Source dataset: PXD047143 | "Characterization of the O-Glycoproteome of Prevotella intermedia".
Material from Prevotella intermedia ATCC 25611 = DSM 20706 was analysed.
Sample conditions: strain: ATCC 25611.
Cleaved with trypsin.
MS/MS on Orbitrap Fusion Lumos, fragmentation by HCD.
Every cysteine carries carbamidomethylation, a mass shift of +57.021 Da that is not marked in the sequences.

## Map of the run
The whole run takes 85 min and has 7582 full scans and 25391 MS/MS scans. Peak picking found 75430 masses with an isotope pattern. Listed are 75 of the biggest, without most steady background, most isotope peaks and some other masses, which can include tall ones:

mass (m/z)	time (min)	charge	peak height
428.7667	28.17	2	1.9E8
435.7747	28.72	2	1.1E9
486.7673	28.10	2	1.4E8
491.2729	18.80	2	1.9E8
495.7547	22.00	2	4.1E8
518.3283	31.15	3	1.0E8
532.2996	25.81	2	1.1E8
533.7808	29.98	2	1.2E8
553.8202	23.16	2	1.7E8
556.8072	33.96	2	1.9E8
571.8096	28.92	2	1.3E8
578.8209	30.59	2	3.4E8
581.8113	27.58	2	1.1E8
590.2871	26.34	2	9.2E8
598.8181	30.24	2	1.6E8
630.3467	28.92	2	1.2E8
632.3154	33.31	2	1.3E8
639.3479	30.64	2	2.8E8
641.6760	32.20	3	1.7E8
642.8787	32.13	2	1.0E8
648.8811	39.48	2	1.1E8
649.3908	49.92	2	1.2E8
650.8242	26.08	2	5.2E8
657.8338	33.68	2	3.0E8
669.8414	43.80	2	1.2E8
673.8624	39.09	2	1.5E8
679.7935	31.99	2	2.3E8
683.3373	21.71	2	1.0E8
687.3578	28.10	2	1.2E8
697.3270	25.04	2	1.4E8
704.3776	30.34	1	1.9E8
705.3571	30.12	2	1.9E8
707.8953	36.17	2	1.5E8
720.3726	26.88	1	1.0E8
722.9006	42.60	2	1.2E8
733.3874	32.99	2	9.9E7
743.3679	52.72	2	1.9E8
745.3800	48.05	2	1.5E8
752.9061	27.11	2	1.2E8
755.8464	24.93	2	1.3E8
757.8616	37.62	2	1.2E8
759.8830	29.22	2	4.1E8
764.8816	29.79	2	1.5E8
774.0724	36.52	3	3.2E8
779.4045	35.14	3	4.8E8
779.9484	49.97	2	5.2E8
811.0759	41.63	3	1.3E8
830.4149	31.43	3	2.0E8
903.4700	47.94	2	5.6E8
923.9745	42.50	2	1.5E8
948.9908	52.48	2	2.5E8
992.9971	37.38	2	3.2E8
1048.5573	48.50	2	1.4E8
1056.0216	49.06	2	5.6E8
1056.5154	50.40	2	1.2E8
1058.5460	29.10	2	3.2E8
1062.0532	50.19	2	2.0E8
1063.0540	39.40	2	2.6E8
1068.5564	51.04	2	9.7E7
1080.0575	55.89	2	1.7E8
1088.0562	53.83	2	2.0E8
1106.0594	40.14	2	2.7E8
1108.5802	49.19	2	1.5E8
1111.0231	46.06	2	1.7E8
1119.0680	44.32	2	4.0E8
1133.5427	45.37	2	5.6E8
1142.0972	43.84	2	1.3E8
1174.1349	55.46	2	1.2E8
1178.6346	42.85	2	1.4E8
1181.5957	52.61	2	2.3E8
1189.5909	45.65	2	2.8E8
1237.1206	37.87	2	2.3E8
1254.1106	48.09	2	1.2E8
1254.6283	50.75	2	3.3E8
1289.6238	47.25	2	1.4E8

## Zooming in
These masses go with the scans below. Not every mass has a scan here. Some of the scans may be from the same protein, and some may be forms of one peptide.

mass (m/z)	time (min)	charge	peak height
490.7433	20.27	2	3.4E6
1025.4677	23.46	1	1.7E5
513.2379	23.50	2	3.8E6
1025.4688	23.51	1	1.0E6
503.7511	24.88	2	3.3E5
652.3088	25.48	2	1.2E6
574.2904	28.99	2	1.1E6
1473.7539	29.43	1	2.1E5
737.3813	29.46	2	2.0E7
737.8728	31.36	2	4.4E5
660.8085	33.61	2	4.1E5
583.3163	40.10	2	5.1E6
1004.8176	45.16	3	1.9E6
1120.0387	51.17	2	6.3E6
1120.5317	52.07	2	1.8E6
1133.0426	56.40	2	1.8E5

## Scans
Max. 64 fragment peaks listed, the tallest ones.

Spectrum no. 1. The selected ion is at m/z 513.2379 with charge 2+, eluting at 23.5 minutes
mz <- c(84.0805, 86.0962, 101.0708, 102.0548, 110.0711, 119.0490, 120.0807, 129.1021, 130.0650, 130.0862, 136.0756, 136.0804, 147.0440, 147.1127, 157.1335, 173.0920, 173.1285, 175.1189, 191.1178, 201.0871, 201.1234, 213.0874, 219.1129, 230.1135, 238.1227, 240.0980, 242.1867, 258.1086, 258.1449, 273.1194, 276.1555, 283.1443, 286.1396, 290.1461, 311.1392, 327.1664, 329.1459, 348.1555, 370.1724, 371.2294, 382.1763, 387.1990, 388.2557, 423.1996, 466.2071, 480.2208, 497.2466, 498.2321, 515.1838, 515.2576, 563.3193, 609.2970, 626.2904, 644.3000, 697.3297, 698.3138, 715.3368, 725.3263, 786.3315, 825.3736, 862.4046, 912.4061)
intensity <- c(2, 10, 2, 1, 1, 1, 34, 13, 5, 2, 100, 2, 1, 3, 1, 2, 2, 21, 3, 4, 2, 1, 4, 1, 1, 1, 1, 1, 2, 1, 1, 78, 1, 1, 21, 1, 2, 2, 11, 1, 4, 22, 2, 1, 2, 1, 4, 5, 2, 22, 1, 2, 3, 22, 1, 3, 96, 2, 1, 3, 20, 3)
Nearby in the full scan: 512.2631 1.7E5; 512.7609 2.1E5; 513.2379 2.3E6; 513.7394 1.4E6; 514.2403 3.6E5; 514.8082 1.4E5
Plausible peptides:
  YFAEQPDR, 0.99
From: Phosphatase (CTM62_12115, A0A2D3LAB3)
Identified fragments: immonium Q (101.0708), immonium E (102.0548), immonium F (120.0807), immonium Y (136.0756), internal-AE-CO (173.0920), y1 (175.1189), internal-FA-CO (191.1178), internal-AE (201.0871), internal-PD (213.0874), internal-FA (219.1129), internal-EQ-CO (230.1135), internal-EQ-H2O (240.0980), internal-EQ (258.1086), y2-NH3 (273.1194), a2 (283.1443), y2 (290.1461), b2 (311.1392), internal-AEQ (329.1459), internal-FAE (348.1555), y3-NH3 (370.1724), b3 (382.1763), y3 (387.1990), y4-H2O (497.2466), y4-NH3 (498.2321), y4 (515.2576), y5-H2O (626.2904), y5 (644.3000), y6-H2O (697.3297), y6-NH3 (698.3138), y6 (715.3368), y7 (862.4046)

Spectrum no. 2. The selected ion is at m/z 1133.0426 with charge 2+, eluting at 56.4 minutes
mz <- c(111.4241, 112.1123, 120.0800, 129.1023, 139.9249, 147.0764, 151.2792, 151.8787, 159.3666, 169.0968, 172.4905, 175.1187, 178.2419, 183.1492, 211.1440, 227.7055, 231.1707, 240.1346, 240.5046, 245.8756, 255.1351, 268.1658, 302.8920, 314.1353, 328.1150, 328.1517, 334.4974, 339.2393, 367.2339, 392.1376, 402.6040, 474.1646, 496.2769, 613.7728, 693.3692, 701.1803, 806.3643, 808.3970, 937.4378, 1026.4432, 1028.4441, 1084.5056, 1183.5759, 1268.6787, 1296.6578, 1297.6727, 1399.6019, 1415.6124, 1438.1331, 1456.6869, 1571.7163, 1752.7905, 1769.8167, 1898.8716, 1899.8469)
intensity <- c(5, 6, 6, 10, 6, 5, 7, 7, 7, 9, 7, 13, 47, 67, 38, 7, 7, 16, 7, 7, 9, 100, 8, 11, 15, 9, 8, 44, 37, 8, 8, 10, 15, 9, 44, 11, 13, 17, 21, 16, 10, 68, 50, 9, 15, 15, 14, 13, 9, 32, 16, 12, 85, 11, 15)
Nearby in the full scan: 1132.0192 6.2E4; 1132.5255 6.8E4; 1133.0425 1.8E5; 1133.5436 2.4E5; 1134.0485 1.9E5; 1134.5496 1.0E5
Plausible peptides:
  [Delta:H(2)C(2)]-ALGVEPTDCIVFEDSFNGLR, 0.90
From: Phosphatase (CTM62_12115, A0A2D3LAB3)
Identified fragments: immonium F (120.0800), y1 (175.1187), a2 (183.1492), b2 (211.1440), b3 (268.1658), internal-PTD (314.1353), internal-EPT (328.1517), a4 (339.2393), b4 (367.2339), internal-PTDC (474.1646), b5 (496.2769), y6 (693.3692), y7 (808.3970), y8 (937.4378), y9 (1084.5056), y10 (1183.5759), y11 (1296.6578), y12 (1456.6869), y13 (1571.7163), y15-NH3 (1752.7905), y15 (1769.8167), y16 (1898.8716)

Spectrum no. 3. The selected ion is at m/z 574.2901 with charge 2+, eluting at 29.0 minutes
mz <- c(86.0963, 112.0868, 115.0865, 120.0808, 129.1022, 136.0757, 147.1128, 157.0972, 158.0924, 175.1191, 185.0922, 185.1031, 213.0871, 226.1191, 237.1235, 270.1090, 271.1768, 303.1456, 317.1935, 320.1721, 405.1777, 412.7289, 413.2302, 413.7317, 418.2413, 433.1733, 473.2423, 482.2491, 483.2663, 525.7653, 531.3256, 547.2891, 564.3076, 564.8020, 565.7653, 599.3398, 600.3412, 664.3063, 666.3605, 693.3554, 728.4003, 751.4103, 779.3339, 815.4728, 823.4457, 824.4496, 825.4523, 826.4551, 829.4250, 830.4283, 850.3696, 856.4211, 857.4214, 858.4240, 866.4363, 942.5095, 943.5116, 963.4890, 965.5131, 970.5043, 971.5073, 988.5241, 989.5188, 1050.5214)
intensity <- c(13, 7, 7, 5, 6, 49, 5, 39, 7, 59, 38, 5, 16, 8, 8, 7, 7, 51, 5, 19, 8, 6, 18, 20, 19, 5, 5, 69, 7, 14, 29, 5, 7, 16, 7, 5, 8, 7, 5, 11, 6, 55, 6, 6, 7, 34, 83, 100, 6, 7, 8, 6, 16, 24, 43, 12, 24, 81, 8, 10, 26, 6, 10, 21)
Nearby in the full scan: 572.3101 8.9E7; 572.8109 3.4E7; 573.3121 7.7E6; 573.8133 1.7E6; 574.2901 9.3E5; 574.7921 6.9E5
Plausible peptides:
  PSPDGYLTAAR, 0.99
From: Phosphatase (CTM62_12115, A0A2D3LAB3)
Identified fragments: immonium L/I (86.0963), immonium R-NH3 (112.0868), immonium Y (136.0757), a2 (157.0972), y1-NH3 (158.0924), y1 (175.1191), b2 (185.0922), internal-PD (213.0871), internal-PDG (270.1090), y3 (317.1935), y4 (418.2413), internal-PDGY (433.1733), y9-H2O^2+ (473.2423), y9^2+ (482.2491), y10^2+ (525.7653), y5 (531.3256), y7 (751.4103), y8 (866.4363), y9 (963.4890), y10 (1050.5214)

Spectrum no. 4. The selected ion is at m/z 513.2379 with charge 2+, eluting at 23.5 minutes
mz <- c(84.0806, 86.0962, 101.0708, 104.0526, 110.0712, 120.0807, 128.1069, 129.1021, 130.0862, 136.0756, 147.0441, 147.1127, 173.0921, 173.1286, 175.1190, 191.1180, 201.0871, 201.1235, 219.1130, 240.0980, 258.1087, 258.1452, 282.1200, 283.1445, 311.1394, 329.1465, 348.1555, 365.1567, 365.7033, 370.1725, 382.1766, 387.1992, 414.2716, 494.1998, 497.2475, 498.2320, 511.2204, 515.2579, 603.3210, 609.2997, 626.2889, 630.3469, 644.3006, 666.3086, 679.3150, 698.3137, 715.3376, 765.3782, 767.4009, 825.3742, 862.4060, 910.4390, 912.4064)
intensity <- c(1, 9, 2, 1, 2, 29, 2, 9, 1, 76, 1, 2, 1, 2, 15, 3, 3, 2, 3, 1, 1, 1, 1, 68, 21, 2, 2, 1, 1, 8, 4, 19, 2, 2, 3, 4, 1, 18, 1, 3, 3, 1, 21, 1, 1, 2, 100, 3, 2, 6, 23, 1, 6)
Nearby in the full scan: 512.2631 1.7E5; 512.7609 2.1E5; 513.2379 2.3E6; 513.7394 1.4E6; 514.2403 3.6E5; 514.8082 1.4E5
Same precursor as scan 1 and at about the same time. The peaks in common include that scan's b2, b3, y1, y3, y4, y5, y6 and y7.
Plausible peptides:
  YFAEQPDR, 0.99
From: Phosphatase (CTM62_12115, A0A2D3LAB3)
Identified fragments: immonium Q (101.0708), immonium F (120.0807), immonium Y (136.0756), internal-AE-CO (173.0921), y1 (175.1190), internal-FA-CO (191.1180), internal-AE (201.0871), internal-FA (219.1130), internal-EQ-H2O (240.0980), internal-EQ (258.1087), a2 (283.1445), b2 (311.1394), internal-AEQ (329.1465), internal-FAE (348.1555), y3-NH3 (370.1725), b3 (382.1766), y3 (387.1992), y4-H2O (497.2475), y4-NH3 (498.2320), b4 (511.2204), y4 (515.2579), y5-H2O (626.2889), y5 (644.3006), y6-NH3 (698.3137), y6 (715.3376), y7 (862.4060)

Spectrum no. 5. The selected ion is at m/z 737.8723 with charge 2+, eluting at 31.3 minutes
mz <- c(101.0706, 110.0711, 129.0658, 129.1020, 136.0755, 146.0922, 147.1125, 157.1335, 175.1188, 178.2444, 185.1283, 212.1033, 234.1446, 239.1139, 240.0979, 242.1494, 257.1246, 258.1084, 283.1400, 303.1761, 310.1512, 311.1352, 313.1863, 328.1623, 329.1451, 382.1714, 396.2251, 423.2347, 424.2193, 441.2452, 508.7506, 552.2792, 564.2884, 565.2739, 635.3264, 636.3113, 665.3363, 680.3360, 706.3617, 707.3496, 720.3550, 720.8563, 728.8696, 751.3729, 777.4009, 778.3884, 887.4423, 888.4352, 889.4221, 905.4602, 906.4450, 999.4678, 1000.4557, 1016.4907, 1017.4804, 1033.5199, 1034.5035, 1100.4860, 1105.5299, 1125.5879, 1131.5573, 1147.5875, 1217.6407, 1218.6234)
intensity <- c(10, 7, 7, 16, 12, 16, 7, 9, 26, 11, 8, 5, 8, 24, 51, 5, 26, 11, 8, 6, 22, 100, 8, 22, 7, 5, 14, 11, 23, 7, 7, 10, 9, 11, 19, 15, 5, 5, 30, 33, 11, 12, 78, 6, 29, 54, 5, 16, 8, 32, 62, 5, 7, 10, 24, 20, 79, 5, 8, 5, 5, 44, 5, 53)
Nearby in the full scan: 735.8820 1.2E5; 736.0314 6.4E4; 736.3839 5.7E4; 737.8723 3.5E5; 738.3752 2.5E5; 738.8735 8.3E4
Plausible peptides:
  QQALQQAAAN[Deamidated]FQR, 0.65
  QQALQQAAANFQ[Deamidated]R, 0.10
  QQALQQ[Deamidated]AAANFQR, 0.05
From: OmpH family outer membrane protein (CLI71_11440, A0A2A6ECJ3)
Identified fragments, taking the likeliest candidate: a1 (101.0706), internal-AL-CO (157.1335), y1 (175.1188), internal-AL (185.1283), b2-H2O (239.1139), b2-NH3 (240.0979), internal-LQ (242.1494), b2 (257.1246), internal-AAN[Deamidated] (258.1084), y2 (303.1761), b3-H2O (310.1512), b3-NH3 (311.1352), internal-QAL (313.1863), b3 (328.1623), internal-AAAN[Deamidated] (329.1451), b4-H2O (423.2347), b4-NH3 (424.2193), b4 (441.2452), b5-NH3 (552.2792), y4 (565.2739), y5 (636.3113), y12-NH3^2+ (665.3363), b6-NH3 (680.3360), y6 (707.3496), precursor-H2O^2+ (728.8696), b7-NH3 (751.3729), y7 (778.3884), y8-NH3 (889.4221), y8 (906.4450), y9-NH3 (1017.4804), y9 (1034.5035), y10 (1147.5875), y11 (1218.6234)

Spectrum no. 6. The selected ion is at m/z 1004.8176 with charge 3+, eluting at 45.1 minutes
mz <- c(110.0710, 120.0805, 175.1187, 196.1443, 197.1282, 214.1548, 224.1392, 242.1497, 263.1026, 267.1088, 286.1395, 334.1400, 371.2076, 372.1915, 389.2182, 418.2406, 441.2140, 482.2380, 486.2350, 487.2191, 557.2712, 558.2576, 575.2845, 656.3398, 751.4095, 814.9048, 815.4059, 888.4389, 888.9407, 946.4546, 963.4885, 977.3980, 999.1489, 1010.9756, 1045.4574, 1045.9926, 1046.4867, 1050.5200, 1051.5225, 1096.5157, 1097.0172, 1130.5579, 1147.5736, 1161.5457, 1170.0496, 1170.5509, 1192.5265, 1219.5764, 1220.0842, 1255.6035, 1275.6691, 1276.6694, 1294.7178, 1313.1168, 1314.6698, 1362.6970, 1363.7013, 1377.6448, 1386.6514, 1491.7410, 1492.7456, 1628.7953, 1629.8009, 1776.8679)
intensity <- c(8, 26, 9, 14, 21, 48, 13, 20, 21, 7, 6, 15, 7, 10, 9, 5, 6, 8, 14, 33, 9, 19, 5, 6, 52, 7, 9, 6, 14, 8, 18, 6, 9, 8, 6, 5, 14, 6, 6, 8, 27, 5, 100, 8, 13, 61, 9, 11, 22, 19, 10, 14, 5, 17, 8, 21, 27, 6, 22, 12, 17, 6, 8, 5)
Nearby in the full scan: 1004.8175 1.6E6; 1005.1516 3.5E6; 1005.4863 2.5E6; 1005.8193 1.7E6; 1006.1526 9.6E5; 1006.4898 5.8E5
Relative to scan 3, the neutral mass is about 1864.87 Da heavier. The peaks in common include that scan's y1, y4, y7, y9 and y10.
Plausible peptides:
  QLFDAVFTAEDFHESKPSPDGYLTAAR, 0.99
From: Phosphatase (CTM62_12115, A0A2D3LAB3)
Identified fragments: immonium H (110.0710), immonium F (120.0805), y1 (175.1187), a2 (214.1548), b2-H2O (224.1392), b2 (242.1497), internal-FD (263.1026), internal-HE (267.1088), internal-DAV (286.1395), internal-FDA (334.1400), b3-H2O (371.2076), b3-NH3 (372.1915), b3 (389.2182), y4 (418.2406), internal-HESK (482.2380), b4-H2O (486.2350), b4-NH3 (487.2191), b5-H2O (557.2712), b5-NH3 (558.2576), b5 (575.2845), b6-H2O (656.3398), y7 (751.4095), y15^2+ (814.9048), y15^2+ iso1 (815.4059), y16^2+ (888.4389), y9-NH3 (946.4546), y9 (963.4885), precursor-NH3^3+ (999.1489), y19^2+ (1045.9926), y10 (1050.5200), y10 iso1 (1051.5225), y20^2+ (1096.5157), y11 (1147.5736), y21-NH3^2+ (1161.5457), y21^2+ (1170.0496), y22^2+ (1219.5764), y22^2+ iso1 (1220.0842), y12 (1275.6691), y12 iso1 (1276.6694), y13 (1362.6970), y13 iso1 (1363.7013), y25-NH3^2+ (1377.6448), y14 (1491.7410), y14 iso1 (1492.7456), y15 (1628.7953), y15 iso1 (1629.8009)

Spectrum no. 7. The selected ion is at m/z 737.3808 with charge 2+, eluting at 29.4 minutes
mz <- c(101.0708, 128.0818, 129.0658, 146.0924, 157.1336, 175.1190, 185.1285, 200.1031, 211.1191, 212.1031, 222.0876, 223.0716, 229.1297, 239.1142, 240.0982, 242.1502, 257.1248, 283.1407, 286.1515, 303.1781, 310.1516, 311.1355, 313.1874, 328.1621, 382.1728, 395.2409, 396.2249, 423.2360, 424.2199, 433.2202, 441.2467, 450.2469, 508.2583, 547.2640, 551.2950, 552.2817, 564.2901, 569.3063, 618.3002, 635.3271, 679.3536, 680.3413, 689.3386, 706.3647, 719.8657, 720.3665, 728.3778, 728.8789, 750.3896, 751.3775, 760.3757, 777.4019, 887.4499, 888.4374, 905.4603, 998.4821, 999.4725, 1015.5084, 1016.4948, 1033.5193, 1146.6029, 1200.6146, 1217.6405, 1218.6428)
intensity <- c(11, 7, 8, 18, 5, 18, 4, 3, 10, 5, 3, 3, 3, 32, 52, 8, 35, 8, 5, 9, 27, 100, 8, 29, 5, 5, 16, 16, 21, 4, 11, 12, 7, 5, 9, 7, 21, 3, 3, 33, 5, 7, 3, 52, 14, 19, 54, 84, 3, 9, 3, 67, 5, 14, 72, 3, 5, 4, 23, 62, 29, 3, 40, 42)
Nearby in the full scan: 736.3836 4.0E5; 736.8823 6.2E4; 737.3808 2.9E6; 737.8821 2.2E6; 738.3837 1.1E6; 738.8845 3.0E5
Plausible peptides:
  QQALQQAAANFQR, 0.99
From: OmpH family outer membrane protein (CLI71_11440, A0A2A6ECJ3)
Identified fragments: a1 (101.0708), internal-AL-CO (157.1336), y1 (175.1190), internal-AL (185.1285), internal-QA (200.1031), a2 (229.1297), b2-H2O (239.1142), b2-NH3 (240.0982), internal-LQ (242.1502), b2 (257.1248), y2-NH3 (286.1515), y2 (303.1781), b3-H2O (310.1516), b3-NH3 (311.1355), internal-QAL (313.1874), b3 (328.1621), b4-H2O (423.2360), b4-NH3 (424.2199), y3-NH3 (433.2202), b4 (441.2467), y3 (450.2469), y4-NH3 (547.2640), b5-H2O (551.2950), b5-NH3 (552.2817), y4 (564.2901), b5 (569.3063), y5-NH3 (618.3002), y5 (635.3271), b6-H2O (679.3536), b6-NH3 (680.3413), y6-NH3 (689.3386), y6 (706.3647), precursor-H2O^2+ (728.3778), precursor-H2O^2+ iso1 (728.8789), b7-H2O (750.3896), b7-NH3 (751.3775), y7-NH3 (760.3757), y7 (777.4019), y8-NH3 (888.4374), y8 (905.4603), y9-NH3 (1016.4948), y9 (1033.5193), y10 (1146.6029), y11-NH3 (1200.6146), y11 (1217.6405), y11 iso1 (1218.6428)

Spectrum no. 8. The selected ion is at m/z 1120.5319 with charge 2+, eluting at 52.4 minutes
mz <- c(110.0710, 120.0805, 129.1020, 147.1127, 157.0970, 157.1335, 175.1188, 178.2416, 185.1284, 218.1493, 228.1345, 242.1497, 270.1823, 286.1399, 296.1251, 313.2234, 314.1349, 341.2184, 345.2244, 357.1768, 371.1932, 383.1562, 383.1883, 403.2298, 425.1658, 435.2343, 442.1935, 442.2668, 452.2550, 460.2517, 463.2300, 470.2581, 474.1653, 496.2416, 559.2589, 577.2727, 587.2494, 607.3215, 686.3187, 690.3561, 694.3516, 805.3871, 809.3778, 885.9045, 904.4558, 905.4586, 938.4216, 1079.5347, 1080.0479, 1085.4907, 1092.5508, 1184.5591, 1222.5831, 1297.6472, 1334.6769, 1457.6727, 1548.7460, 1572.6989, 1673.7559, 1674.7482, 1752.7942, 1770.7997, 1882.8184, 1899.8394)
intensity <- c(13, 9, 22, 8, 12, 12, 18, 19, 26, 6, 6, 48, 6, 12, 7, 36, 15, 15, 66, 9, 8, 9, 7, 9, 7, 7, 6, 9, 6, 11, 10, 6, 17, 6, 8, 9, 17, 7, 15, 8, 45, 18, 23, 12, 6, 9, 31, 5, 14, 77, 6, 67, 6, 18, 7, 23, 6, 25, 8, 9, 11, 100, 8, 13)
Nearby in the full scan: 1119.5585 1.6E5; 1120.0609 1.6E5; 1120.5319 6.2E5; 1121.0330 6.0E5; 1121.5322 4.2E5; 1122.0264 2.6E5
Plausible peptides:
  ALGVEPTDCIVFEDSFN[Deamidated]GLR, 0.99
From: Phosphatase (CTM62_12115, A0A2D3LAB3)
Identified fragments: immonium F (120.0805), internal-GV-CO (129.1020), internal-GV (157.0970), a2 (157.1335), y1 (175.1188), b2 (185.1284), b3 (242.1497), internal-LGV (270.1823), internal-GVE (286.1399), internal-PTD-H2O (296.1251), a4 (313.2234), internal-PTD (314.1349), b4 (341.2184), y3 (345.2244), a5 (442.2668), b5-H2O (452.2550), y4 (460.2517), b5 (470.2581), internal-PTDC (474.1653), internal-PTDCI (587.2494), y5 (607.3215), internal-PTDCIV (686.3187), y6 (694.3516), y7 (809.3778), y15^2+ (885.9045), y8 (938.4216), y9 (1085.4907), y10 (1184.5591), y11 (1297.6472), y12 (1457.6727), y13 (1572.6989), y14 (1673.7559), y14 iso1 (1674.7482), y15-H2O (1752.7942), y15 (1770.7997), y16-NH3 (1882.8184), y16 (1899.8394)

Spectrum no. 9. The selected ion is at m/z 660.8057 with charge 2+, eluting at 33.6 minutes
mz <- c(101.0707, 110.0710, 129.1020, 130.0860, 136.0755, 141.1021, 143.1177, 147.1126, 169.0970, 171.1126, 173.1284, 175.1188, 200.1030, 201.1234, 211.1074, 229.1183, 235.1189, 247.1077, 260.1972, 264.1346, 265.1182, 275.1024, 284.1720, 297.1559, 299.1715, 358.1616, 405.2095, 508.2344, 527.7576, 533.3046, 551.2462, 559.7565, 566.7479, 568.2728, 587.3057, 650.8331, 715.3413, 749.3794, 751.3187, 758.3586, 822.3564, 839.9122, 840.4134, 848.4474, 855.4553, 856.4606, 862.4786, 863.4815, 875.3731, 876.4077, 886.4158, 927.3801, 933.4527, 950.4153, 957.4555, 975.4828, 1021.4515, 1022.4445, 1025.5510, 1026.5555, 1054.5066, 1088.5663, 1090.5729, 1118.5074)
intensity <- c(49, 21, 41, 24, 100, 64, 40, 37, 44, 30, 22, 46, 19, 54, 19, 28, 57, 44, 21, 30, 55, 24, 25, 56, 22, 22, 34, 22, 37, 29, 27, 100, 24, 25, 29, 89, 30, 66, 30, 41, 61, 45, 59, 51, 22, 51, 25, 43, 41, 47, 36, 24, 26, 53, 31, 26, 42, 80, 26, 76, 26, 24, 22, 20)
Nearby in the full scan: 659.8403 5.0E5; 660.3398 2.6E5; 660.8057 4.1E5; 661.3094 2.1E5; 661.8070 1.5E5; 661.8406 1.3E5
Plausible peptides:
  VAQFCFYGSNK, 0.99
From: Cell surface protein (CUC04_01265, A0A2G9IEI3)
Identified fragments: immonium Q (101.0707), y1-H2O (129.1020), y1-NH3 (130.0860), immonium Y (136.0755), a2 (143.1177), y1 (147.1126), b2 (171.1126), b3 (299.1715), y4 (405.2095), y5-NH3 (551.2462), y9-H2O^2+ (566.7479), y5 (568.2728), y6 (715.3413), y7 (875.3731), y8 (1022.4445)

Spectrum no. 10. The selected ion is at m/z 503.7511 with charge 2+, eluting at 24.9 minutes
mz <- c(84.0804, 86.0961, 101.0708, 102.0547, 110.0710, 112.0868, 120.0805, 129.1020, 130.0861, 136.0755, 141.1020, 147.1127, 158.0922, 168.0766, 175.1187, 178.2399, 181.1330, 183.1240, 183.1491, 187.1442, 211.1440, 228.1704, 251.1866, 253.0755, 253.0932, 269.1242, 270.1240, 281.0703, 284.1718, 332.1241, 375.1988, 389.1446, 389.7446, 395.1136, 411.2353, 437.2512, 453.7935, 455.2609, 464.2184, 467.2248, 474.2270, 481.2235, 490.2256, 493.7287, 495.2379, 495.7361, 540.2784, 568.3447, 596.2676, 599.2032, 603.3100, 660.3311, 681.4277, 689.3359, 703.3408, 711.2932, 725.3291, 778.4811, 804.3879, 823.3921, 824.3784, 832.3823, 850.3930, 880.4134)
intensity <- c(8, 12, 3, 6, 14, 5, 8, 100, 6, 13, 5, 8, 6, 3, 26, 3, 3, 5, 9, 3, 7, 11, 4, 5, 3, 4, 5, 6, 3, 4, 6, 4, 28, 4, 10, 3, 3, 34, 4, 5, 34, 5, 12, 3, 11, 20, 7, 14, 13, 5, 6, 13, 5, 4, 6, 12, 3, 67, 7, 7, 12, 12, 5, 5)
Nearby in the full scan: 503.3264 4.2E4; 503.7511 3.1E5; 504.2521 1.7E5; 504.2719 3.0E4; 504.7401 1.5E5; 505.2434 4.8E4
Plausible peptides:
  [Delta:H(2)C(2)]-RLDEYER, 0.80
From: Phosphatase (CTM62_12115, A0A2D3LAB3), if the peptide is right
Identified fragments: immonium L/I (86.0961), immonium E (102.0547), immonium R-NH3 (112.0868), immonium Y (136.0755), y1-NH3 (158.0922), y1 (175.1187), b1 (183.1240), b3 (411.2353), y3 (467.2248), precursor-NH3^2+ (495.2379), b4 (540.2784), y4 (596.2676), b5 (703.3408), y5 (711.2932), a6 (804.3879), y6 (824.3784), b6 (832.3823)

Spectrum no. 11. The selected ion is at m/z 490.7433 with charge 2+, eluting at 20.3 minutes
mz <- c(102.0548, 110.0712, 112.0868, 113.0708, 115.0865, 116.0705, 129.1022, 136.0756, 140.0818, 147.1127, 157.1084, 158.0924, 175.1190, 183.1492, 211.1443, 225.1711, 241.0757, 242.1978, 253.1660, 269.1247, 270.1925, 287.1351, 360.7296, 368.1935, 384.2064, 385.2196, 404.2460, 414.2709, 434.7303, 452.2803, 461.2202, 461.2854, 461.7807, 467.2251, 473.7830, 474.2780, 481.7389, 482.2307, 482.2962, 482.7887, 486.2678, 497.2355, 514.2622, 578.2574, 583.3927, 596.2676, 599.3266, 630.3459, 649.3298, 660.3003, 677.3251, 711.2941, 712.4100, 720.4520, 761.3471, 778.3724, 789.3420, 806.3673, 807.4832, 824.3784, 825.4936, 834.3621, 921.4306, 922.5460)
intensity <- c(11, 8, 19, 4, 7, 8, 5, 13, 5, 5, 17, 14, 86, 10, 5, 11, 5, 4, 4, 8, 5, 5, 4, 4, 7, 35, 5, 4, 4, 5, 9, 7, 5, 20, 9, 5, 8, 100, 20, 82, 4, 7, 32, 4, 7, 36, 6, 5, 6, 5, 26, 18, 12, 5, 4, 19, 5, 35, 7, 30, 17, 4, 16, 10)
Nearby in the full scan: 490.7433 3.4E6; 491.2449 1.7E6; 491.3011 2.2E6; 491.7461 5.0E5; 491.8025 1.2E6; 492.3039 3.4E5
Plausible peptides:
  RLDEYER, 0.99
From: Phosphatase (CTM62_12115, A0A2D3LAB3)
Identified fragments: immonium E (102.0548), immonium R-NH3 (112.0868), immonium Y (136.0756), y1-H2O (157.1084), y1-NH3 (158.0924), y1 (175.1190), a2 (242.1978), b2-NH3 (253.1660), b2 (270.1925), y2-NH3 (287.1351), b3-NH3 (368.1935), b3 (385.2196), y3 (467.2251), precursor-H2O^2+ (481.7389), precursor-NH3^2+ (482.2307), a4 (486.2678), b4-NH3 (497.2355), b4 (514.2622), y4-H2O (578.2574), y4 (596.2676), a5 (649.3298), b5-NH3 (660.3003), b5 (677.3251), y5 (711.2941), a6 (778.3724), b6-NH3 (789.3420), b6 (806.3673), y6 (824.3784)
Apparently also in the isolation window: RIILSHSR (2+, m/z 491.30): b5 (583.3927), y5 (599.3266), y6 (712.4100), b6 (720.4520), b7 (807.4832), y7 (825.4936)

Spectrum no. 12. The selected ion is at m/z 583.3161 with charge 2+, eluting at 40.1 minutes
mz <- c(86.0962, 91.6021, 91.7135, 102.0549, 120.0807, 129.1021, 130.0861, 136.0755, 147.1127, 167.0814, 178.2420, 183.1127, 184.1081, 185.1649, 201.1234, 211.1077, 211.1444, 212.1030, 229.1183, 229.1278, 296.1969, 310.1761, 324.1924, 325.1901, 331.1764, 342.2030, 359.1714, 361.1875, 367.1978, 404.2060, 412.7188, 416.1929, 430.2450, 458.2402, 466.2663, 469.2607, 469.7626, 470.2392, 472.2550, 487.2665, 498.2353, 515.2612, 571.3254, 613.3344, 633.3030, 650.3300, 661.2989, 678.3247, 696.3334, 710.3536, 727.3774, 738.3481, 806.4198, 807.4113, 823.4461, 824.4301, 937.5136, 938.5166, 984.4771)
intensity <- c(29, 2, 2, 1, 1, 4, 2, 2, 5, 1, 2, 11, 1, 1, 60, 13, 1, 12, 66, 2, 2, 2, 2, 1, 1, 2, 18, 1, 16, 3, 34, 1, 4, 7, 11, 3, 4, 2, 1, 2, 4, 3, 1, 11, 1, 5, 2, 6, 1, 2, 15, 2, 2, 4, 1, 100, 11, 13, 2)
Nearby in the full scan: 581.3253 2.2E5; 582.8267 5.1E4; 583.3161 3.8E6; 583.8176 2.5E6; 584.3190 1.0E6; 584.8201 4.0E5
Plausible peptides:
  EVIPNFVGYK, 0.99
From: Phosphatase (CTM62_12115, A0A2D3LAB3)
Identified fragments: immonium L/I (86.0962), a1 (102.0549), immonium F (120.0807), y1-H2O (129.1021), y1-NH3 (130.0861), immonium Y (136.0755), y1 (147.1127), internal-PN-CO (184.1081), a2 (201.1234), b2-H2O (211.1077), internal-IP (211.1444), internal-PN (212.1030), b2 (229.1183), y2 (310.1761), b3-H2O (324.1924), b3 (342.2030), internal-PNF (359.1714), internal-NFV (361.1875), y3 (367.1978), y7-NH3^2+ (404.2060), y7^2+ (412.7188), internal-PNFV (458.2402), y4 (466.2663), y8^2+ (469.2607), internal-IPNF (472.2550), internal-PNFVG (515.2612), y5 (613.3344), internal-PNFVGY (678.3247), y6-NH3 (710.3536), y6 (727.3774), y7-NH3 (807.4113), y7 (824.4301), y8 (937.5136), y8 iso1 (938.5166)

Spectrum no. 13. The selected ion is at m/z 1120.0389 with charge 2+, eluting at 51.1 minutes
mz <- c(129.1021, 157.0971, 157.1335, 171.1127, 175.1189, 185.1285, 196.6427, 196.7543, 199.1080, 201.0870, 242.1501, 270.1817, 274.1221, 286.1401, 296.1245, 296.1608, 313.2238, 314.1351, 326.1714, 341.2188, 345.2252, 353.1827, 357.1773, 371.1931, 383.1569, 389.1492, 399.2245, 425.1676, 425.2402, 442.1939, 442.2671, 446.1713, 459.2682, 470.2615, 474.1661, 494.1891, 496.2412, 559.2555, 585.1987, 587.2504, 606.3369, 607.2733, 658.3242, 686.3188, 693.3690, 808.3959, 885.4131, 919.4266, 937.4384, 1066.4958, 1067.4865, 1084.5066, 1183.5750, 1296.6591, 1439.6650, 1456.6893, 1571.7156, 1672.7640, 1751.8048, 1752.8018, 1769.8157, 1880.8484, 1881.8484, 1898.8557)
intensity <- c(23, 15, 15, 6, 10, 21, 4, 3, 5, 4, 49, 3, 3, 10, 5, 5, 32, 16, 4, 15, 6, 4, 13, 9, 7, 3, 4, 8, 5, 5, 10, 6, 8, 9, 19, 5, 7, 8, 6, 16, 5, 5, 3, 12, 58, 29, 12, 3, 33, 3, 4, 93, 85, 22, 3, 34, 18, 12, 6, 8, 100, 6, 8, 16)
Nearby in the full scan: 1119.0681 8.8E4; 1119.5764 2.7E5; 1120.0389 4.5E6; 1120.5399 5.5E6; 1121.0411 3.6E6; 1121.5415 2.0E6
Relative to scan 8, the neutral mass is about 0.99 Da lighter. Shared peaks include scan 8's b2, b3, b4, b5, y1 and y3. Shifted by that mass: scan 8's y4 to 459.2682, y5 to 606.3369, y6 to 693.3690, y7 to 808.3959, y8 to 937.4384.
Plausible peptides:
  ALGVEPTDCIVFEDSFNGLR, 0.99
From: Phosphatase (CTM62_12115, A0A2D3LAB3)
Identified fragments: internal-GV-CO (129.1021), internal-GV (157.0971), a2 (157.1335), internal-LG (171.1127), y1 (175.1189), b2 (185.1285), internal-PT (199.1080), b3 (242.1501), internal-LGV (270.1817), internal-CI (274.1221), internal-GVE (286.1401), internal-PTD-H2O (296.1245), a4 (313.2238), internal-PTD (314.1351), internal-VEP (326.1714), b4 (341.2188), y3 (345.2252), internal-DCI (389.1492), internal-LGVE (399.2245), a5 (442.2671), y4 (459.2682), b5 (470.2615), internal-PTDC (474.1661), internal-PTDCI (587.2504), y5 (606.3369), internal-PTDCIV (686.3188), y6 (693.3690), y7 (808.3959), y15^2+ (885.4131), y8-H2O (919.4266), y8 (937.4384), y9-H2O (1066.4958), y9-NH3 (1067.4865), y9 (1084.5066), y10 (1183.5750), y11 (1296.6591), y12-NH3 (1439.6650), y12 (1456.6893), y13 (1571.7156), y14 (1672.7640), y15-H2O (1751.8048), y15-NH3 (1752.8018), y15 (1769.8157), y16-H2O (1880.8484), y16-NH3 (1881.8484), y16 (1898.8557)

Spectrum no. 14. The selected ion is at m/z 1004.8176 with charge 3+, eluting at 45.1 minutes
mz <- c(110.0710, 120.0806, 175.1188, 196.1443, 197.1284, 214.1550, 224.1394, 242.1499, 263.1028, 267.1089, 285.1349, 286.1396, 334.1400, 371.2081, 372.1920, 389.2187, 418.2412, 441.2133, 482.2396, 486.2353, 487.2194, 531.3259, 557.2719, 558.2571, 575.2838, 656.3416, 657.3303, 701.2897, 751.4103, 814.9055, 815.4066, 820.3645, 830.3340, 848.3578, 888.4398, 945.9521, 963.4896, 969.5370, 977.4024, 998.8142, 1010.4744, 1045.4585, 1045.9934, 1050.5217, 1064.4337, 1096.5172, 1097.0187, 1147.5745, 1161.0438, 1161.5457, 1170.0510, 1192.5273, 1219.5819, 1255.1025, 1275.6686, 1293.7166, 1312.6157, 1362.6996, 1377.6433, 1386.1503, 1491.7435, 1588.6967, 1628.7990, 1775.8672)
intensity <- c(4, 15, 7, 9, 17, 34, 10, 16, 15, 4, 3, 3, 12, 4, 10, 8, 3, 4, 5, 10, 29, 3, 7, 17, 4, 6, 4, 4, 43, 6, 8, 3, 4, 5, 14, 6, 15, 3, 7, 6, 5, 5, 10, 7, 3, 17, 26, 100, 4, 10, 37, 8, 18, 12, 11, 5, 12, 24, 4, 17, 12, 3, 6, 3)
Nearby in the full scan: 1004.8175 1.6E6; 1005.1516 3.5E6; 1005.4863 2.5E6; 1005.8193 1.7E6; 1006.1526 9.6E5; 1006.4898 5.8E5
Same precursor as scan 6 and at about the same time. Shared peaks include scan 6's y14, y15, y15^2+, y16^2+, y19^2+, y20^2+, y21^2+ and y22^2+.
Plausible peptides:
  QLFDAVFTAEDFHESKPSPDGYLTAAR, 0.99
From: Phosphatase (CTM62_12115, A0A2D3LAB3)
Identified fragments: immonium H (110.0710), immonium F (120.0806), y1 (175.1188), a2 (214.1550), b2-H2O (224.1394), b2 (242.1499), internal-FD (263.1028), internal-HE (267.1089), internal-FH (285.1349), internal-DAV (286.1396), internal-FDA (334.1400), b3-H2O (371.2081), b3-NH3 (372.1920), b3 (389.2187), y4 (418.2412), internal-HESK (482.2396), b4-H2O (486.2353), b4-NH3 (487.2194), y5 (531.3259), b5-H2O (557.2719), b5-NH3 (558.2571), b5 (575.2838), b6-H2O (656.3416), b6-NH3 (657.3303), y7 (751.4103), y15^2+ (814.9055), y15^2+ iso1 (815.4066), y16^2+ (888.4398), y17^2+ (945.9521), y9 (963.4896), precursor-H2O^3+ (998.8142), y18^2+ (1010.4744), y19^2+ (1045.9934), y10 (1050.5217), y20^2+ (1096.5172), y20^2+ iso1 (1097.0187), y11 (1147.5745), y21-H2O^2+ (1161.0438), y21-NH3^2+ (1161.5457), y21^2+ (1170.0510), y22^2+ (1219.5819), y23^2+ (1255.1025), y12 (1275.6686), y24^2+ (1312.6157), y13 (1362.6996), y25-NH3^2+ (1377.6433), y25^2+ (1386.1503), y14 (1491.7435), y15 (1628.7990), y16 (1775.8672)

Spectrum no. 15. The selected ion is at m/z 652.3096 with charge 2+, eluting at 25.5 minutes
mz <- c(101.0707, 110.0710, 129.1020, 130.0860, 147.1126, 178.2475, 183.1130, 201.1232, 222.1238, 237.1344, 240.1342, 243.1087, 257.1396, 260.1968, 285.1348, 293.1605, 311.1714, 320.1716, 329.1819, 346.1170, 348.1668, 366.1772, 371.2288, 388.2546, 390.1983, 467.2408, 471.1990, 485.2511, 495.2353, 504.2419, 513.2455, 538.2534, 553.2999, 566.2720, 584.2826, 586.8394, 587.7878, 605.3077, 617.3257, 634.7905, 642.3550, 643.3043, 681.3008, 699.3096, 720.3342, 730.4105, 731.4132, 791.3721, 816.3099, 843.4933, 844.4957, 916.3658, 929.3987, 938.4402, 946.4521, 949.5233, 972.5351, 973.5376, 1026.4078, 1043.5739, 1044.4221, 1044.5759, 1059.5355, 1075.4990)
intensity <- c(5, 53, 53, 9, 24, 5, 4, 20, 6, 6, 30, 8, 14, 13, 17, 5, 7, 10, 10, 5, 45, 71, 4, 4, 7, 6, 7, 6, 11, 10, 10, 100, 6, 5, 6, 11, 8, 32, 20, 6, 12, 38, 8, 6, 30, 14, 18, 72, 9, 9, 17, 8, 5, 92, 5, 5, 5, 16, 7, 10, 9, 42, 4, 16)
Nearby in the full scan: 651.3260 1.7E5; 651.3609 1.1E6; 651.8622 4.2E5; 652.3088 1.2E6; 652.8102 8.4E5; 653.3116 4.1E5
Plausible peptides:
  EVHFADGCQLK, 0.99
From: Cell surface protein (CUC04_01265, A0A2G9IEI3)
Identified fragments: immonium Q (101.0707), immonium H (110.0710), y1-H2O (129.1020), y1-NH3 (130.0860), y1 (147.1126), a2 (201.1232), internal-VH (237.1344), internal-HF-CO (257.1396), y2 (260.1968), internal-HF (285.1348), internal-GCQ (346.1170), b3-H2O (348.1668), b3 (366.1772), y3-NH3 (371.2288), y3 (388.2546), internal-HFAD (471.1990), a4 (485.2511), b4-H2O (495.2353), b4 (513.2455), y9^2+ (538.2534), b5-H2O (566.2720), b5 (584.2826), y10^2+ (587.7878), y5 (605.3077), precursor-H2O^2+ (643.3043), b6-H2O (681.3008), b6 (699.3096), y6 (720.3342), y7 (791.3721), b8 (916.3658), y8 (938.4402), b9-H2O (1026.4078), b9 (1044.4221), y9 (1075.4990)
Apparently also in the isolation window: EKAELILNGGEK (2+, m/z 650.86): b3 (329.1819), y4 (390.1983), y5 (504.2419), y6 (617.3257), y7 (730.4105), y8 (843.4933), y9 (972.5351), y10 (1043.5739)

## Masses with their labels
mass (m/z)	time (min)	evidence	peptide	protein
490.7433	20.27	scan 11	RLDEYER	Phosphatase (A0A2D3LAB3)
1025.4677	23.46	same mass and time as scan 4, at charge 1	YFAEQPDR	Phosphatase (A0A2D3LAB3)
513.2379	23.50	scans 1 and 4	YFAEQPDR	Phosphatase (A0A2D3LAB3)
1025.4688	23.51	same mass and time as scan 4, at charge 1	YFAEQPDR	Phosphatase (A0A2D3LAB3)
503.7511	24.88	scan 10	[Delta:H(2)C(2)]-RLDEYER (uncertain)	Phosphatase (A0A2D3LAB3), if the peptide is right
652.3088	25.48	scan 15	EVHFADGCQLK	Cell surface protein (A0A2G9IEI3)
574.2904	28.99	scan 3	PSPDGYLTAAR	Phosphatase (A0A2D3LAB3)
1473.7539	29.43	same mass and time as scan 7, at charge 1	QQALQQAAANFQR	OmpH family outer membrane protein (A0A2A6ECJ3)
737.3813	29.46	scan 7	QQALQQAAANFQR	OmpH family outer membrane protein (A0A2A6ECJ3)
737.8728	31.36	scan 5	QQALQQAAAN[Deamidated]FQR (site uncertain)	OmpH family outer membrane protein (A0A2A6ECJ3)
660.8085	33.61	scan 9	VAQFCFYGSNK	Cell surface protein (A0A2G9IEI3)
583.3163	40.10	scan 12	EVIPNFVGYK	Phosphatase (A0A2D3LAB3)
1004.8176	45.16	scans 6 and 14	QLFDAVFTAEDFHESKPSPDGYLTAAR	Phosphatase (A0A2D3LAB3)
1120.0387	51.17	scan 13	ALGVEPTDCIVFEDSFNGLR	Phosphatase (A0A2D3LAB3)
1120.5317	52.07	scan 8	ALGVEPTDCIVFEDSFN[Deamidated]GLR	Phosphatase (A0A2D3LAB3)
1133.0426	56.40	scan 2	[Delta:H(2)C(2)]-ALGVEPTDCIVFEDSFNGLR	Phosphatase (A0A2D3LAB3)

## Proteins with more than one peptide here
- Scans 1, 2, 3, 4, 6, 8, 11, 12, 13 and 14: 6 peptides of Phosphatase (CTM62_12115, A0A2D3LAB3). These scans cover residues 54-61, 68-74, 121-167 and 194-203 of its 206 residues. Scan 10 may belong here too.
- Scans 9 and 15: 2 peptides of Cell surface protein (CUC04_01265, A0A2G9IEI3). These scans cover residues 466-476 and 655-665 of its 1117 residues.